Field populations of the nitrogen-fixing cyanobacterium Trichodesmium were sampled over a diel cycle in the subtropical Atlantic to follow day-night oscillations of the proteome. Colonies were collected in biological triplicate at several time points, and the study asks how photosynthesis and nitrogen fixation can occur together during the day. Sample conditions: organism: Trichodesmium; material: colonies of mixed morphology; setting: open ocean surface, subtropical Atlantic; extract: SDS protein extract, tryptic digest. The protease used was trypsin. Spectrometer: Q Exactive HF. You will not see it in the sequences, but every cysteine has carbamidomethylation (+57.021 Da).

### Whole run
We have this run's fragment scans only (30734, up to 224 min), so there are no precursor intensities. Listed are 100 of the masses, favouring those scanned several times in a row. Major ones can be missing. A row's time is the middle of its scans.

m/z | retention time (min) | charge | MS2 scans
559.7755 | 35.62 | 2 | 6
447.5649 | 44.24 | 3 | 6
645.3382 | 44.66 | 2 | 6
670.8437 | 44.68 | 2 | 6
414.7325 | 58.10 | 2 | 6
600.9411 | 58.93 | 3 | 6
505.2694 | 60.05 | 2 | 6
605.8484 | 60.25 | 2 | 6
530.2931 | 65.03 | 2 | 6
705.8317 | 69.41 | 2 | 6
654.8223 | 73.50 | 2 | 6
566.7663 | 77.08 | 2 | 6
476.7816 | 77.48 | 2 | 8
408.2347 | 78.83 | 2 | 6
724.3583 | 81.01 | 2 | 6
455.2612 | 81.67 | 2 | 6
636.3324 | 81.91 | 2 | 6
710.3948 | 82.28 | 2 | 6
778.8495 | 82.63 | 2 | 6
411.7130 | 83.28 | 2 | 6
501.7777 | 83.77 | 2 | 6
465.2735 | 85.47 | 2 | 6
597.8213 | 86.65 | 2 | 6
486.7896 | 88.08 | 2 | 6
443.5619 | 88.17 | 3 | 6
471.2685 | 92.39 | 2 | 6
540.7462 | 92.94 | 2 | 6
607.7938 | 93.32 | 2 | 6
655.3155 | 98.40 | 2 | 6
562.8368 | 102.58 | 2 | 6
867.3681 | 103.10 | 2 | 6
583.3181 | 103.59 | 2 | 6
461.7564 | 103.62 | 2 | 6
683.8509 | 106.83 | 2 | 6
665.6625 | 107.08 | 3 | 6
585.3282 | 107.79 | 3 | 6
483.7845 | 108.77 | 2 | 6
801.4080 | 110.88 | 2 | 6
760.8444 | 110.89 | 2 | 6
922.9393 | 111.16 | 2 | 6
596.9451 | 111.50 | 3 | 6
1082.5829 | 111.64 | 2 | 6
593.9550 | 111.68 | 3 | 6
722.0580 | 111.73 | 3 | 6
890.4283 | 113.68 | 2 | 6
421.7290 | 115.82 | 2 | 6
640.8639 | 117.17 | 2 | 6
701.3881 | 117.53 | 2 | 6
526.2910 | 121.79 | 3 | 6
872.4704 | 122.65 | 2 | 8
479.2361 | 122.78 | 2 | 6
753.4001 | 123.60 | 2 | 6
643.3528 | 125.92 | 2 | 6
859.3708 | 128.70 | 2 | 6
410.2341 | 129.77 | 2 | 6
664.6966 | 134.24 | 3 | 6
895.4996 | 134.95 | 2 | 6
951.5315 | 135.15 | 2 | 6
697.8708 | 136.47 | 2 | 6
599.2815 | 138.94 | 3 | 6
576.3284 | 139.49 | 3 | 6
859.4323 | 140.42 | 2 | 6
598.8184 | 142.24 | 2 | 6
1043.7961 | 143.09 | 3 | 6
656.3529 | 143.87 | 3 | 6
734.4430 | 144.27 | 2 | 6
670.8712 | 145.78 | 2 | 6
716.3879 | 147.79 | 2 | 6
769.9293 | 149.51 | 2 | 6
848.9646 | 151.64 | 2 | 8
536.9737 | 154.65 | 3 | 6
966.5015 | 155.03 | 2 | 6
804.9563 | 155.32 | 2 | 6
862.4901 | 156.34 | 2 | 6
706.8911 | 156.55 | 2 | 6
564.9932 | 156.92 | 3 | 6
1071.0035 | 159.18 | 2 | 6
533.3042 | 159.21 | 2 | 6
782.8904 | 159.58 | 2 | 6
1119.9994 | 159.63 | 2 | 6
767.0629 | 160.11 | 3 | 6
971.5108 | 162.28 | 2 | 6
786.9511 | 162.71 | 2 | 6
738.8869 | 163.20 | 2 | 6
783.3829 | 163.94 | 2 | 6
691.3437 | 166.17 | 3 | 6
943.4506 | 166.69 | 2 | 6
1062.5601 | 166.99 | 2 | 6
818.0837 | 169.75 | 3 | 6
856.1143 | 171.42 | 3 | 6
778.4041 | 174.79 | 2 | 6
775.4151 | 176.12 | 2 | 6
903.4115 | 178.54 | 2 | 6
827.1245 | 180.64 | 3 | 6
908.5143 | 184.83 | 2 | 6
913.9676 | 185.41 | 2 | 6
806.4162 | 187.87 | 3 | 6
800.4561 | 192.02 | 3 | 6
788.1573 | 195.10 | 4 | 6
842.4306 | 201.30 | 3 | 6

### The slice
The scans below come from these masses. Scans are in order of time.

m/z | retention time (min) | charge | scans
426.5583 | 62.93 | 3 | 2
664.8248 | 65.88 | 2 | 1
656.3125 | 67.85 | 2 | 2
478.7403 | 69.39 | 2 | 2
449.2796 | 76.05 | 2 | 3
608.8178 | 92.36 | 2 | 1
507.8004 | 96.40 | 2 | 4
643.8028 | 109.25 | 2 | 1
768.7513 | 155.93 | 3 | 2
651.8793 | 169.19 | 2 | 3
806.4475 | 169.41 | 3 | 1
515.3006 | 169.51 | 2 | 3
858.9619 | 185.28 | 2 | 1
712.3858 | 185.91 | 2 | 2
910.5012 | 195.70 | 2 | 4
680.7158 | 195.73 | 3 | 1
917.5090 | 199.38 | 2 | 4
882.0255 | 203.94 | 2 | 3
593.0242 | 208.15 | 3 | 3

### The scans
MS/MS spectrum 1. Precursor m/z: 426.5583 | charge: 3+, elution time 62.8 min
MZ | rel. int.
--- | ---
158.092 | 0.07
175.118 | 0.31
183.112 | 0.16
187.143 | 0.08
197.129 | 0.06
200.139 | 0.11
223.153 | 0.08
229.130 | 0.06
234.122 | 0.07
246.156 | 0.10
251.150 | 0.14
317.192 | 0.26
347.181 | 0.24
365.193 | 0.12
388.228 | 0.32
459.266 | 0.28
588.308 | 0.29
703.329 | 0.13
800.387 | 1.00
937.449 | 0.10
Proposed peptide: LNIHPDEAAAAR
Chance of being right: 99%
Marked peaks:
158.092 y1-NH3
175.118 y1
200.139 a2
223.153 internal IH-CO
229.130 y2-NH3
246.156 y2
251.150 internal IH
317.192 y3
365.193 internal NIH
388.228 y4
459.266 y5
588.308 y6
703.329 y7
800.387 y8
937.449 y9

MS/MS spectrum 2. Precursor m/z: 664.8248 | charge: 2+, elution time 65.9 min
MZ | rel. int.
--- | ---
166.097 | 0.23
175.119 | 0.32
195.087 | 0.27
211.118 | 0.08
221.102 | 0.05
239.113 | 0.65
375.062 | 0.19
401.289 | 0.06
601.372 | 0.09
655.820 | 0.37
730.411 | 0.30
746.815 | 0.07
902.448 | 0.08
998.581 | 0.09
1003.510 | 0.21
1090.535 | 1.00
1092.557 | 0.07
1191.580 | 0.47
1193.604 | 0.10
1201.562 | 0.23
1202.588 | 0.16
Proposed peptide: HTSTGDEAELLR
Chance of being right: 99%
Marked peaks:
175.119 y1
211.118 a2
221.102 b2-H2O
239.113 b2
401.289 y3
601.372 y5
655.820 precursor-H2O^2+
730.411 y6
902.448 y8
1003.510 y9
1090.535 y10
1191.580 y11

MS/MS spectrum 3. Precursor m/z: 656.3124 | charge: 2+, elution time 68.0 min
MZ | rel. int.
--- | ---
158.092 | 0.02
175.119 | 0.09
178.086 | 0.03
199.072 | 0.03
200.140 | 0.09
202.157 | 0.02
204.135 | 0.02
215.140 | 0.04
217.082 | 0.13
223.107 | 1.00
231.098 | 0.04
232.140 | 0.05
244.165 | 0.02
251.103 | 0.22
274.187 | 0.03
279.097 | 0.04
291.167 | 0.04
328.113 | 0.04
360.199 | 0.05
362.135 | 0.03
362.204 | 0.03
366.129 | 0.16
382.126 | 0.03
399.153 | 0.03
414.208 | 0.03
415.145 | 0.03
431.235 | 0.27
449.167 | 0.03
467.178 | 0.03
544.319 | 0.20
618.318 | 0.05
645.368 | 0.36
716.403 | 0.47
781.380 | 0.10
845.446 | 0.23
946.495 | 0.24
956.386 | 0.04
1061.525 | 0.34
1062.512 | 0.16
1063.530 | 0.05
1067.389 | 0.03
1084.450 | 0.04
Proposed peptide: SYDTEATIAQGR
Chance of being right: 99%
Marked peaks:
158.092 y1-NH3
175.119 y1
199.072 internal DT-H2O
215.140 internal TI
217.082 internal DT
223.107 a2
231.098 internal TE
232.140 y2
251.103 b2
279.097 internal YD
360.199 y3
366.129 b3
414.208 y4-NH3
431.235 y4
449.167 b4-H2O
467.178 b4
544.319 y5
645.368 y6
716.403 y7
845.446 y8
946.495 y9
1061.525 y10

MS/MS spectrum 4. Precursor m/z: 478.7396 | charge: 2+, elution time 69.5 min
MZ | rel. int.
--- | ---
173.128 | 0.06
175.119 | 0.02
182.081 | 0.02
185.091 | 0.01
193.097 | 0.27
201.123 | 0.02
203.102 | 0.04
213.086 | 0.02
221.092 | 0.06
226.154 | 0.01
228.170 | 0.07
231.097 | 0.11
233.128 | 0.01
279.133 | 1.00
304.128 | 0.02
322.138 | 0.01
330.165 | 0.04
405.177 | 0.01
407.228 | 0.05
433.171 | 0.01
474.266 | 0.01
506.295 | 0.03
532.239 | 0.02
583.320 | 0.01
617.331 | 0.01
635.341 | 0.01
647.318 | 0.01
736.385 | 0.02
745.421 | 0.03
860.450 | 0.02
Proposed peptide: GYTEVKPY
Chance of being right: 99%
Marked peaks:
182.081 y1
193.097 a2
203.102 internal TE-CO
213.086 internal TE-H2O
221.092 b2
226.154 internal KP
228.170 internal VK
231.097 internal TE
279.133 y2
304.128 b3-H2O
322.138 b3
330.165 internal TEV
407.228 y3
433.171 b4-H2O
506.295 y4
532.239 b5-H2O
617.331 y5-H2O
635.341 y5
736.385 y6

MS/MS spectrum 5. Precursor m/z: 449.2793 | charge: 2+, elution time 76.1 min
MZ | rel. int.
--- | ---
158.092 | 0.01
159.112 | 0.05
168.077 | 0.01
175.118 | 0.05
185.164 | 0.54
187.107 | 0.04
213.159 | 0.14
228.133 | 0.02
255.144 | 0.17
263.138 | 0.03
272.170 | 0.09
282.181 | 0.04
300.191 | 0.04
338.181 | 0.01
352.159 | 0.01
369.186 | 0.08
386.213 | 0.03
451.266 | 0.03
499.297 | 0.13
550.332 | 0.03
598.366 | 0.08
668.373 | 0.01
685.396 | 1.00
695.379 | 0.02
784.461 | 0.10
Proposed peptide: IVSVINPR
Chance of being right: 99%
Marked peaks:
158.092 y1-NH3
159.112 internal VS-CO
175.118 y1
185.164 a2
187.107 internal VS
213.159 b2
228.133 internal IN
255.144 y2-NH3
272.170 y2
282.181 b3-H2O
300.191 b3
369.186 y3-NH3
386.213 y3
499.297 y4
598.366 y5
668.373 y6-NH3
685.396 y6
784.461 y7

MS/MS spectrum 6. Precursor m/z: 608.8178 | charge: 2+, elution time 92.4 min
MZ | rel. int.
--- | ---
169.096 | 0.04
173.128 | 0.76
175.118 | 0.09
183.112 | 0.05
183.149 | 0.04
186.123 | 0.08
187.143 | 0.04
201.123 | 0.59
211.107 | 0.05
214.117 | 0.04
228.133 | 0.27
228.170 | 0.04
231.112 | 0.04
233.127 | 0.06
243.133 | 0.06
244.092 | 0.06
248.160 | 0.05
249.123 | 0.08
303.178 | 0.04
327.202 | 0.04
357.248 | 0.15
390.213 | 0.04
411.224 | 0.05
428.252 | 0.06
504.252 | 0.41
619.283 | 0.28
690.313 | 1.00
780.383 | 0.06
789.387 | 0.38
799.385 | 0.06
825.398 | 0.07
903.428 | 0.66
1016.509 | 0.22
Proposed peptide: SLLNVADNSGAR
Chance of being right: 50%
Other candidates: SILNVADNSGAR (50%)
Mass alone cannot separate the I and L versions.
Marked peaks for the first candidate:
173.128 a2
175.118 y1
183.112 b2-H2O
186.123 internal NV-CO
201.123 b2
214.117 internal NV
228.133 internal LN
303.178 y3
327.202 internal LNV
390.213 y4
411.224 b4-NH3
428.252 b4
504.252 y5
619.283 y6
690.313 y7
789.387 y8
903.428 y9
1016.509 y10

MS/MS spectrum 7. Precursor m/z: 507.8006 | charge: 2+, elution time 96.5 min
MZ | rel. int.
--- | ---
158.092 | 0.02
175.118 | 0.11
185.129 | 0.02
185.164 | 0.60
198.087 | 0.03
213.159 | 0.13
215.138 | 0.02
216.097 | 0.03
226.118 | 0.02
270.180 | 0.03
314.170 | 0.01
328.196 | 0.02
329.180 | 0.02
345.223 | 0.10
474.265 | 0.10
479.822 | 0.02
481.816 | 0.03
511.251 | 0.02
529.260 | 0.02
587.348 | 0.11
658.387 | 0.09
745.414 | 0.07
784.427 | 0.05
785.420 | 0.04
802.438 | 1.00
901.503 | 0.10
Proposed peptide: LVGSALEAVR
Chance of being right: 99%
Marked peaks:
158.092 y1-NH3
175.118 y1
185.129 internal AL
185.164 a2
198.087 internal GSA-H2O
213.159 b2
216.097 internal GSA
270.180 b3
314.170 internal ALE
328.196 y3-NH3
329.180 internal GSAL
345.223 y3
474.265 y4
587.348 y5
658.387 y6
745.414 y7
784.427 y8-H2O
802.438 y8
901.503 y9

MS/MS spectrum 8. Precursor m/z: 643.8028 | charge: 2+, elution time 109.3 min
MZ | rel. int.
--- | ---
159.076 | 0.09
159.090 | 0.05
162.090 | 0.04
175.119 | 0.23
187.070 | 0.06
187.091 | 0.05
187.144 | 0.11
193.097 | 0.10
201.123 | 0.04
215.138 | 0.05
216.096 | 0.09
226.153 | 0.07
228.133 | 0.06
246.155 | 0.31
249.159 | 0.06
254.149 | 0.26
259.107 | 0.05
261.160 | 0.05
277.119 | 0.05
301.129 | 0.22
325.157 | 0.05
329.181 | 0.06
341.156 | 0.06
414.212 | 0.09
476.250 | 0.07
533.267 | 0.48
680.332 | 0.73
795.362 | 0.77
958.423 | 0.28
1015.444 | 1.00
Proposed peptide: GTLGYDFGTEAR
Chance of being right: 99%
Marked peaks:
159.076 b2
175.119 y1
187.144 internal TL-CO
215.138 internal TL
246.155 y2
254.149 b3-H2O
329.181 b4
476.250 y4
533.267 y5
680.332 y6
795.362 y7
958.423 y8
1015.444 y9

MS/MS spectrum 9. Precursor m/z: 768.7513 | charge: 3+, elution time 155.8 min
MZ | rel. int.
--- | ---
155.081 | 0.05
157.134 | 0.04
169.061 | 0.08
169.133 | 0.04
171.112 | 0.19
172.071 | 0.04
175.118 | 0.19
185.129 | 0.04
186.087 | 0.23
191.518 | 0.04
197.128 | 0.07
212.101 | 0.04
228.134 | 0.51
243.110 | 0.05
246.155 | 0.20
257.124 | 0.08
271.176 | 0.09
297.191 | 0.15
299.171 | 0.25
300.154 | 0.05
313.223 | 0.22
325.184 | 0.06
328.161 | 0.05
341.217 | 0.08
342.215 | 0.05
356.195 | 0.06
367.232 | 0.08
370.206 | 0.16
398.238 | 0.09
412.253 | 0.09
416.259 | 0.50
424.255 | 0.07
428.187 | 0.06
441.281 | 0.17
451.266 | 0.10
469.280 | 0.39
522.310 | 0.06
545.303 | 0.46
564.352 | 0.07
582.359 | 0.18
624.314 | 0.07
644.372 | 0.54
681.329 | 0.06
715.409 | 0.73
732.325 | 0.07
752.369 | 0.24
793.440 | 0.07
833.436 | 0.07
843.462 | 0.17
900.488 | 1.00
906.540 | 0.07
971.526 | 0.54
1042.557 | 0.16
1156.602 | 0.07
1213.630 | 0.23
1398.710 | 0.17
Proposed peptide: AVGLGAIGPGIGQGNAAGQAVEGIAR
Chance of being right: 99%
Marked peaks:
155.081 internal GP
157.134 internal AI-CO
171.112 b2
172.071 internal GN
175.118 y1
185.129 internal AI
186.087 internal GQ
212.101 internal GPG
228.134 b3
243.110 internal GQG
246.155 y2
257.124 internal NAA
299.171 internal IGQ
300.154 internal AVE
313.223 a4
325.184 internal IGPG
328.161 internal AAGQ
341.217 b4
342.215 y3-NH3
356.195 internal GIGQ
398.238 b5
416.259 y4
441.281 a6
451.266 b6-H2O
469.280 b6
545.303 y5
564.352 b7-H2O
582.359 b7
644.372 y6
715.409 y7
833.436 y18^2+
843.462 y8
900.488 y9
906.540 b11
971.526 y10
1042.557 y11
1156.602 y12
1213.630 y13
1398.710 y15

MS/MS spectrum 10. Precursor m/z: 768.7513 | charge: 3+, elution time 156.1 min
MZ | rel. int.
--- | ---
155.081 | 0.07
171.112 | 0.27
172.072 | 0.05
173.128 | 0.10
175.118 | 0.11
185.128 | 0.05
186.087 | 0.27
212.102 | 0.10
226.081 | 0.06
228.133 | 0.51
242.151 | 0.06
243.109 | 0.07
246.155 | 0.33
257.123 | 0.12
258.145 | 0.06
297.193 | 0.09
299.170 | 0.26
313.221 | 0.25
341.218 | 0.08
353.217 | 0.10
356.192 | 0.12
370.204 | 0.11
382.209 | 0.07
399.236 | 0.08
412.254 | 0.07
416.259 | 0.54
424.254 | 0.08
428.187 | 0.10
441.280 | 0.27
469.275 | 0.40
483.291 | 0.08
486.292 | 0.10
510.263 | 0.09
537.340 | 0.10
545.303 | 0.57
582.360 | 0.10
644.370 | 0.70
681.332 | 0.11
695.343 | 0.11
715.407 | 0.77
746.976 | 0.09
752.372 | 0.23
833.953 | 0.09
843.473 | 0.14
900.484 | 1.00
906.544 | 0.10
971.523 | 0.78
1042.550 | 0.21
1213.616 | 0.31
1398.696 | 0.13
The same precursor as scan 9 and at about the same time. Recurring here: that scan's y6, y7, y8, y9, y10, y11, y13 and y15.
Proposed peptide: AVGLGAIGPGIGQGNAAGQAVEGIAR
Chance of being right: 99%
Marked peaks:
155.081 internal GP
171.112 b2
172.072 internal GN
175.118 y1
185.128 internal AI
186.087 internal GQ
212.102 internal GPG
228.133 b3
242.151 internal LGA
243.109 internal GQG
246.155 y2
257.123 internal NAA
299.170 internal IGQ
313.221 a4
341.218 b4
356.192 internal GIGQ
399.236 y4-NH3
416.259 y4
441.280 a6
469.275 b6
510.263 internal PGIGQG
545.303 y5
582.360 b7
644.370 y6
715.407 y7
843.473 y8
900.484 y9
906.544 b11
971.523 y10
1042.550 y11
1213.616 y13
1398.696 y15

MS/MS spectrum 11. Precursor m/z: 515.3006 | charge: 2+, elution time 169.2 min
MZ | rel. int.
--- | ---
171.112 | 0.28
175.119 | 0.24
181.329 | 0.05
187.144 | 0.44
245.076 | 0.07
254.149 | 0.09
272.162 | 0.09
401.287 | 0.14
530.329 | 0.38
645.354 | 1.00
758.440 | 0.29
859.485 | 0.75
Proposed peptide: GITLDELLR
Chance of being right: 99%
Marked peaks:
171.112 b2
175.119 y1
245.076 internal DE
254.149 b3-H2O
272.162 b3
401.287 y3
530.329 y4
645.354 y5
758.440 y6
859.485 y7

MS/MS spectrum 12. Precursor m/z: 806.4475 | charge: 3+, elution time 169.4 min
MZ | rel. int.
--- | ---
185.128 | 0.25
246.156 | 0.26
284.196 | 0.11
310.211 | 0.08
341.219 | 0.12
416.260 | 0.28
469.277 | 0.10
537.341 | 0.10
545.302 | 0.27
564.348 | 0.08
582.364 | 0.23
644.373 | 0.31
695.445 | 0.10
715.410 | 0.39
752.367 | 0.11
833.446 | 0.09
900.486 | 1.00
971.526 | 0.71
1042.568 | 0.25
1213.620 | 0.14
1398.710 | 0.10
Relative to scan 9, the neutral mass is about 113.09 Da heavier. Shared peaks include that scan's y6, y7, y9, y10, y11, y13, y15 and y18^2+. Moved by the same mass: that scan's b2 to 284.196 (b3 here), b3 to 341.219 (b4 here), b6 to 582.364 (b7 here), b7 to 695.445 (b8 here).
Proposed peptide: LAVGLGAIGPGIGQGNAAGQAVEGIAR
Chance of being right: 99%
Marked peaks:
185.128 b2
246.156 y2
284.196 b3
341.219 b4
416.260 y4
545.302 y5
564.348 b7-H2O
582.364 b7
644.373 y6
695.445 b8
715.410 y7
833.446 y18^2+
900.486 y9
971.526 y10
1042.568 y11
1213.620 y13
1398.710 y15

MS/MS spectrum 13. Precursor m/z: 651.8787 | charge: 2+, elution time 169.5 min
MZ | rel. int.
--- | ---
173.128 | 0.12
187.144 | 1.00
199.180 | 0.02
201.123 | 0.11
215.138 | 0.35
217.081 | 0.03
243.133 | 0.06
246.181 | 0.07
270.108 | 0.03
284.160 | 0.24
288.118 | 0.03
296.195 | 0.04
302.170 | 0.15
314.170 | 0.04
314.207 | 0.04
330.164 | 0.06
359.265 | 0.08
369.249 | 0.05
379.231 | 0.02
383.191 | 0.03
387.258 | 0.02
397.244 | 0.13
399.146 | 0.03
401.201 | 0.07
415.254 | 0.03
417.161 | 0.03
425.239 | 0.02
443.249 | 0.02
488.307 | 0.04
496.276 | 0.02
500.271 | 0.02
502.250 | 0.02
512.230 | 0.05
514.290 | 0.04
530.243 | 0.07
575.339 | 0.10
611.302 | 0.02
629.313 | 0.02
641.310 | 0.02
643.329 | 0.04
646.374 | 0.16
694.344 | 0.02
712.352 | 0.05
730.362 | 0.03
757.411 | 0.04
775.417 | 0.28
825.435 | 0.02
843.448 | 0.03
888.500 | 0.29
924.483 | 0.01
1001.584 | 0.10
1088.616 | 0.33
Proposed peptide: TLSLLEASELVK
Chance of being right: 99%
Marked peaks:
173.128 internal LS-CO
187.144 a2
201.123 internal LS
215.138 b2
217.081 internal SE
243.133 internal LE
246.181 y2
270.108 internal EAS-H2O
284.160 b3-H2O
288.118 internal EAS
296.195 internal LSL-H2O
302.170 b3
314.170 internal LEA
314.207 internal LSL
330.164 internal SEL
359.265 y3
387.258 a4
397.244 b4-H2O
401.201 internal LEAS
415.254 b4
417.161 internal EASE
443.249 internal SLLE
488.307 y4
575.339 y5
646.374 y6
757.411 y7-H2O
775.417 y7
888.500 y8
1001.584 y9
1088.616 y10

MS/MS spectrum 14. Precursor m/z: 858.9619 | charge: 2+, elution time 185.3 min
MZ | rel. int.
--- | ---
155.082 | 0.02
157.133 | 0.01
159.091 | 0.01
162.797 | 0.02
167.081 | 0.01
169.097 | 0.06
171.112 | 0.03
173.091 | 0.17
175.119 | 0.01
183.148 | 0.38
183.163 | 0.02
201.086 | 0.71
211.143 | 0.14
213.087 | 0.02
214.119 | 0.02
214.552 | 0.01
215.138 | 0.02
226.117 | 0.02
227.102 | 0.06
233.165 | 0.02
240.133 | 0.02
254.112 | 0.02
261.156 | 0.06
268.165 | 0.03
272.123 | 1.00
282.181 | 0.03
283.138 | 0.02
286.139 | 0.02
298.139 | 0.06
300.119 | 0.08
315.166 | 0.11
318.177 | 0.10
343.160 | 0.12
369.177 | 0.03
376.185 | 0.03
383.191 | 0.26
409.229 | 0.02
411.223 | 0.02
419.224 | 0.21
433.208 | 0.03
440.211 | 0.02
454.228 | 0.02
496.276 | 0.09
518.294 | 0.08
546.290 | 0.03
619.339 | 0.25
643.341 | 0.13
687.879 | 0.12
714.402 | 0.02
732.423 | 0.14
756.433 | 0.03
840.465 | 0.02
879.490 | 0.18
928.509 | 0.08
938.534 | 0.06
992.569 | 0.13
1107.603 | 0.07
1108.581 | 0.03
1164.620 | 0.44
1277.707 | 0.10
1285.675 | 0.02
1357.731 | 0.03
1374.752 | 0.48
Proposed peptide: AEAAPLGDLFITVTGNK
Chance of being right: 99%
Marked peaks:
169.097 internal AP
171.112 internal LG
173.091 a2
183.148 internal PL-CO
201.086 b2
211.143 internal PL
215.138 internal IT
240.133 internal AAP
254.112 b3-H2O
261.156 y2
268.165 internal PLG
272.123 b3
282.181 internal APL
286.139 internal LGD
315.166 a4
318.177 y3
343.160 b4
369.177 internal EAAP
376.185 internal DLF
383.191 internal PLGD
419.224 y4
433.208 internal GDLF
440.211 b5
496.276 internal PLGDL
518.294 y5
619.339 y6
643.341 internal PLGDLF
687.879 y13^2+
714.402 y7-H2O
732.423 y7
879.490 y8
992.569 y9
1107.603 y10
1164.620 y11
1277.707 y12
1357.731 y13-NH3
1374.752 y13

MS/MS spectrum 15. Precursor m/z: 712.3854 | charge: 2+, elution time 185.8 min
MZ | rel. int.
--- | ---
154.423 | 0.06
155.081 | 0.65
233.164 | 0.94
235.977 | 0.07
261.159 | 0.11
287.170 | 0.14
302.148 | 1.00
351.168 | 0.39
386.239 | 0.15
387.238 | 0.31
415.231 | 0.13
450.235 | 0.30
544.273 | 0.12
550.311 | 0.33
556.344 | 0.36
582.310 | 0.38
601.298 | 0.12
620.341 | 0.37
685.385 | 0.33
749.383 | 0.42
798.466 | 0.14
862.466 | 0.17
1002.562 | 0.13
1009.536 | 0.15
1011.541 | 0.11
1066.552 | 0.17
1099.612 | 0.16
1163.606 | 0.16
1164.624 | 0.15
Proposed peptide: FIPGFIEGIVGM[+15.9949]K
Chance of being right: 99%
Marked peaks:
155.081 internal PG
233.164 a2
261.159 b2
287.170 y3-CH4SO
302.148 internal PGF
351.168 y3
386.239 y4-CH4SO
387.238 a4
415.231 b4
450.235 y4
544.273 internal PGFIE
550.311 y11-CH4SO^2+
556.344 y6-CH4SO
582.310 y11^2+
601.298 internal PGFIEG
620.341 y6
685.385 y7-CH4SO
749.383 y7
798.466 y8-CH4SO
862.466 y8
1002.562 y10-CH4SO
1009.536 y9
1066.552 y10
1099.612 y11-CH4SO
1163.606 y11

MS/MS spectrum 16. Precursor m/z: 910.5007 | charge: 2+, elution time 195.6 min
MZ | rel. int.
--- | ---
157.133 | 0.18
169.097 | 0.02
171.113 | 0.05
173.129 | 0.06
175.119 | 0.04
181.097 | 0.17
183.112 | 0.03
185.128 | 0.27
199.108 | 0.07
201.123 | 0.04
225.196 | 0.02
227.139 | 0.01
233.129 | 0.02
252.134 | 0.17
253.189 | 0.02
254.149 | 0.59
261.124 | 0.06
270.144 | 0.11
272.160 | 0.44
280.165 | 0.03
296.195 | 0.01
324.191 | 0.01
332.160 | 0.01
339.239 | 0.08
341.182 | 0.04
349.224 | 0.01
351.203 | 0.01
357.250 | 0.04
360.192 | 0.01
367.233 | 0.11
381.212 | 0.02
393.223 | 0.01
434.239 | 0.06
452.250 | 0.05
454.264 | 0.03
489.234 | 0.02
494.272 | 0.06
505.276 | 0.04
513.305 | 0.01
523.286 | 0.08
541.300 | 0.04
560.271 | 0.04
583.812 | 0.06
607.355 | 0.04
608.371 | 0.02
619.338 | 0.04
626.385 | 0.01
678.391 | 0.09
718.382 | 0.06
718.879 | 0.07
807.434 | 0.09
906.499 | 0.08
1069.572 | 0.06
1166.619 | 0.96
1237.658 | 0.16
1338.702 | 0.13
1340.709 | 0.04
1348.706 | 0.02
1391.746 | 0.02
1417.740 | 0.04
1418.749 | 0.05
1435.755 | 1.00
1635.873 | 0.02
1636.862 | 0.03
Proposed peptide: ALSLPTAPYVEALTFAR
Chance of being right: 99%
Marked peaks:
157.133 a2
169.097 internal AP
171.113 internal PT-CO
173.129 internal LS-CO
175.119 y1
181.097 internal PT-H2O
183.112 internal LS-H2O
185.128 b2
199.108 internal PT
201.123 internal LS
233.129 internal PY-CO
252.134 internal PTA-H2O
254.149 b3-H2O
261.124 internal PY
270.144 internal PTA
272.160 b3
332.160 internal APY
360.192 internal PYV
367.233 b4-H2O
393.223 y3
489.234 internal PYVE
494.272 y4
560.271 internal PYVEA
583.812 y10^2+
607.355 y5
678.391 y6
718.382 y13^2+
718.879 y13^2+ isotope
807.434 y7
906.499 y8
1069.572 y9
1166.619 y10
1237.658 y11
1338.702 y12
1417.740 y13-H2O
1418.749 y13-H2O isotope
1435.755 y13
1635.873 y15

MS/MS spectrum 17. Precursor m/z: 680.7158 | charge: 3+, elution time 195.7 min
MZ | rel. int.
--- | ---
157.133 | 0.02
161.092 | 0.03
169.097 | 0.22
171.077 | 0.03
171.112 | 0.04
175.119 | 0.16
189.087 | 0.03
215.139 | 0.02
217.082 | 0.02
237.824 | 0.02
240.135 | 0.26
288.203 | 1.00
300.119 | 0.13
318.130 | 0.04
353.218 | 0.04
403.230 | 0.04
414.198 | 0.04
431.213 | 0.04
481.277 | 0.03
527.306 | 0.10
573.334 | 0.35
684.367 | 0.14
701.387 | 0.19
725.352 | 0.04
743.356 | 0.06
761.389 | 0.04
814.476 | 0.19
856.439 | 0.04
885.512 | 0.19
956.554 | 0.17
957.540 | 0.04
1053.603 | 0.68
Proposed peptide: TSELSSVGLLPAALQGIDIR
Chance of being right: 99%
Marked peaks:
161.092 a2
169.097 internal PA
171.077 b2-H2O
171.112 internal GL
175.119 y1
189.087 b2
217.082 internal SE
240.135 internal PAA
288.203 y2
300.119 b3-H2O
318.130 b3
353.218 internal LPAA
403.230 y3
414.198 internal QGID
431.213 b4
481.277 internal PAALQ
527.306 y10^2+
573.334 y5
684.367 y6-NH3
701.387 y6
743.356 b8-H2O
814.476 y7
856.439 b9-H2O
885.512 y8
956.554 y9
1053.603 y10

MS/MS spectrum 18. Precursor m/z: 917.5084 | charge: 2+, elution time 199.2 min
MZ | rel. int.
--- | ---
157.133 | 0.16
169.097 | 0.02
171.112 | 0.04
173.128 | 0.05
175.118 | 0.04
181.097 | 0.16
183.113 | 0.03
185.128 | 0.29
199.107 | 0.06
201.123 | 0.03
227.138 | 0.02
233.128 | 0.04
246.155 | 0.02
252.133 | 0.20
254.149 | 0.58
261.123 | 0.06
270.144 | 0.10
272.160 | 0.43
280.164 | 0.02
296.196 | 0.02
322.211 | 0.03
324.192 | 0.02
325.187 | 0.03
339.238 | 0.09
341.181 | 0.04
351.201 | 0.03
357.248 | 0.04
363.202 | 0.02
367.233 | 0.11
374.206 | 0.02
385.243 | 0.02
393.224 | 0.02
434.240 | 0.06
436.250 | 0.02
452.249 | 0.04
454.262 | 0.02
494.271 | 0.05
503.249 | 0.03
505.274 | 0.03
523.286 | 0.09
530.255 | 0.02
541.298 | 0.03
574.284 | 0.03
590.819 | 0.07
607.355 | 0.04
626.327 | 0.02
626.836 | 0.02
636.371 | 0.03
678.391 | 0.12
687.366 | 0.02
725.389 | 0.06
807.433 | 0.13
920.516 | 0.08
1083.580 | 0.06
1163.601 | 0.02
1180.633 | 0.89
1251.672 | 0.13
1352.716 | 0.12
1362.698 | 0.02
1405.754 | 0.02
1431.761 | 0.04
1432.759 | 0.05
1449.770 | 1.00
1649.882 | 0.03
Proposed peptide: unidentified

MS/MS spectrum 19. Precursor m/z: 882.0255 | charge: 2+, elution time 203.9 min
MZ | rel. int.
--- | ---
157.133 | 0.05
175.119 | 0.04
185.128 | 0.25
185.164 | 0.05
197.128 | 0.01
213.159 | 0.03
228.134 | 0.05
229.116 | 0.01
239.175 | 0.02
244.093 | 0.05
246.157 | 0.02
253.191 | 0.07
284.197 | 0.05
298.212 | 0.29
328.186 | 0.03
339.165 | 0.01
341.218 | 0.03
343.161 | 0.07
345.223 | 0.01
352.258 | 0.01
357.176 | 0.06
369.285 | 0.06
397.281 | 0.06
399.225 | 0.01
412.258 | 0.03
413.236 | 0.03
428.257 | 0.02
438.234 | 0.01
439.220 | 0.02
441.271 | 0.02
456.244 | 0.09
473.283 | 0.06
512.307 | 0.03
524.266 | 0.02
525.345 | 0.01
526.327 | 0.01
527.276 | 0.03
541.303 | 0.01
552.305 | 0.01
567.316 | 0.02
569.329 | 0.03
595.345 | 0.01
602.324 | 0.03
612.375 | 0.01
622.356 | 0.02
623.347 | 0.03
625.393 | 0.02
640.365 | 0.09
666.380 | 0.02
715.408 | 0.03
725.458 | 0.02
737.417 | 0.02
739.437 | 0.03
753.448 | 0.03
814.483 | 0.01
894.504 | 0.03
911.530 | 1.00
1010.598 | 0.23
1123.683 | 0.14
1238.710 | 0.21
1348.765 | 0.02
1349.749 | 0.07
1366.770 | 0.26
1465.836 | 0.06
Proposed peptide: IALVQDLVPVLEQVAR
Chance of being right: 99%
Marked peaks:
157.133 a2
175.119 y1
185.128 b2
185.164 internal LV-CO
197.128 internal VP
213.159 internal LV
228.134 internal VQ
229.116 internal DL
244.093 internal QD
246.157 y2
284.197 internal ALV
298.212 b3
328.186 internal DLV
341.218 internal LVQ
343.161 internal VQD
345.223 y3
357.176 internal QDL
369.285 a4
397.281 b4
412.258 internal ALVQ
456.244 internal LVQD
473.283 y4
525.345 b5
567.316 internal PVLEQ
602.324 y5
612.375 a6
622.356 b6-H2O
640.365 b6
666.380 internal PVLEQV
715.408 y6
725.458 a7
753.448 b7
814.483 y7
894.504 y8-NH3
911.530 y8
1010.598 y9
1123.683 y10
1238.710 y11
1348.765 y12-H2O
1349.749 y12-NH3
1366.770 y12
1465.836 y13

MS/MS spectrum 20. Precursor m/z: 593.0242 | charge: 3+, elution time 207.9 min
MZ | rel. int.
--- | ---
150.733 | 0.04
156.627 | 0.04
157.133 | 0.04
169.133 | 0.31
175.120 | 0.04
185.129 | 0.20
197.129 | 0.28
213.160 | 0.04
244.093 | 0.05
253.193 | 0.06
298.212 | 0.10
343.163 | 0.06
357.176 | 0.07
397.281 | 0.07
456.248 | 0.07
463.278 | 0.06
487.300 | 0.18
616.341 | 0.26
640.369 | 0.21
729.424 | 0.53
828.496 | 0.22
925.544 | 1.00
Against scan 19, the neutral mass is about 14.01 Da heavier. Shared peaks include scan 19's b2, b3, b4, b6 and y1. Moved by the same mass: that scan's y5 to 616.341, y6 to 729.424, y7 to 828.496, y8 to 925.544.
Proposed peptide: IALVQDLVPVLE[+14.0157]QVAR
Chance of being right: 50%
Other candidates: IALVQDLVPVLEQVAR[+14.0157] (25%)
Localization is not certain.
Marked peaks for the first candidate:
157.133 a2
169.133 internal VP-CO
175.120 y1
185.129 b2
197.129 internal VP
213.160 internal LV
244.093 internal QD
298.212 b3
343.163 internal VQD
357.176 internal QDL
397.281 b4
456.248 internal LVQD
463.278 y8^2+
616.341 y5
640.369 b6
729.424 y6
828.496 y7
925.544 y8

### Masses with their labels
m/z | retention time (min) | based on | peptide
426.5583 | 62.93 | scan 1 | LNIHPDEAAAAR
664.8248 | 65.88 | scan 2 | HTSTGDEAELLR
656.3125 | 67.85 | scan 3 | SYDTEATIAQGR
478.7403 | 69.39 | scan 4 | GYTEVKPY
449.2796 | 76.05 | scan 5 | IVSVINPR
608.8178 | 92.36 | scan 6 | SLLNVADNSGAR (I or L uncertain)
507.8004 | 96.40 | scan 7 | LVGSALEAVR
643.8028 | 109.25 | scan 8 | GTLGYDFGTEAR
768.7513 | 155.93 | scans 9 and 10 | AVGLGAIGPGIGQGNAAGQAVEGIAR
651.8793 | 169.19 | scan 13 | TLSLLEASELVK
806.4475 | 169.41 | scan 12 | LAVGLGAIGPGIGQGNAAGQAVEGIAR
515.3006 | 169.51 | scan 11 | GITLDELLR
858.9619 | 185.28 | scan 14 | AEAAPLGDLFITVTGNK
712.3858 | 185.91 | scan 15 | FIPGFIEGIVGM[+15.9949]K
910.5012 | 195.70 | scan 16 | ALSLPTAPYVEALTFAR
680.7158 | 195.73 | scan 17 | TSELSSVGLLPAALQGIDIR
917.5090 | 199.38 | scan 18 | no label
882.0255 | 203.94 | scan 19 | IALVQDLVPVLEQVAR
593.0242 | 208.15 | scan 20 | IALVQDLVPVLE[+14.0157]QVAR (uncertain)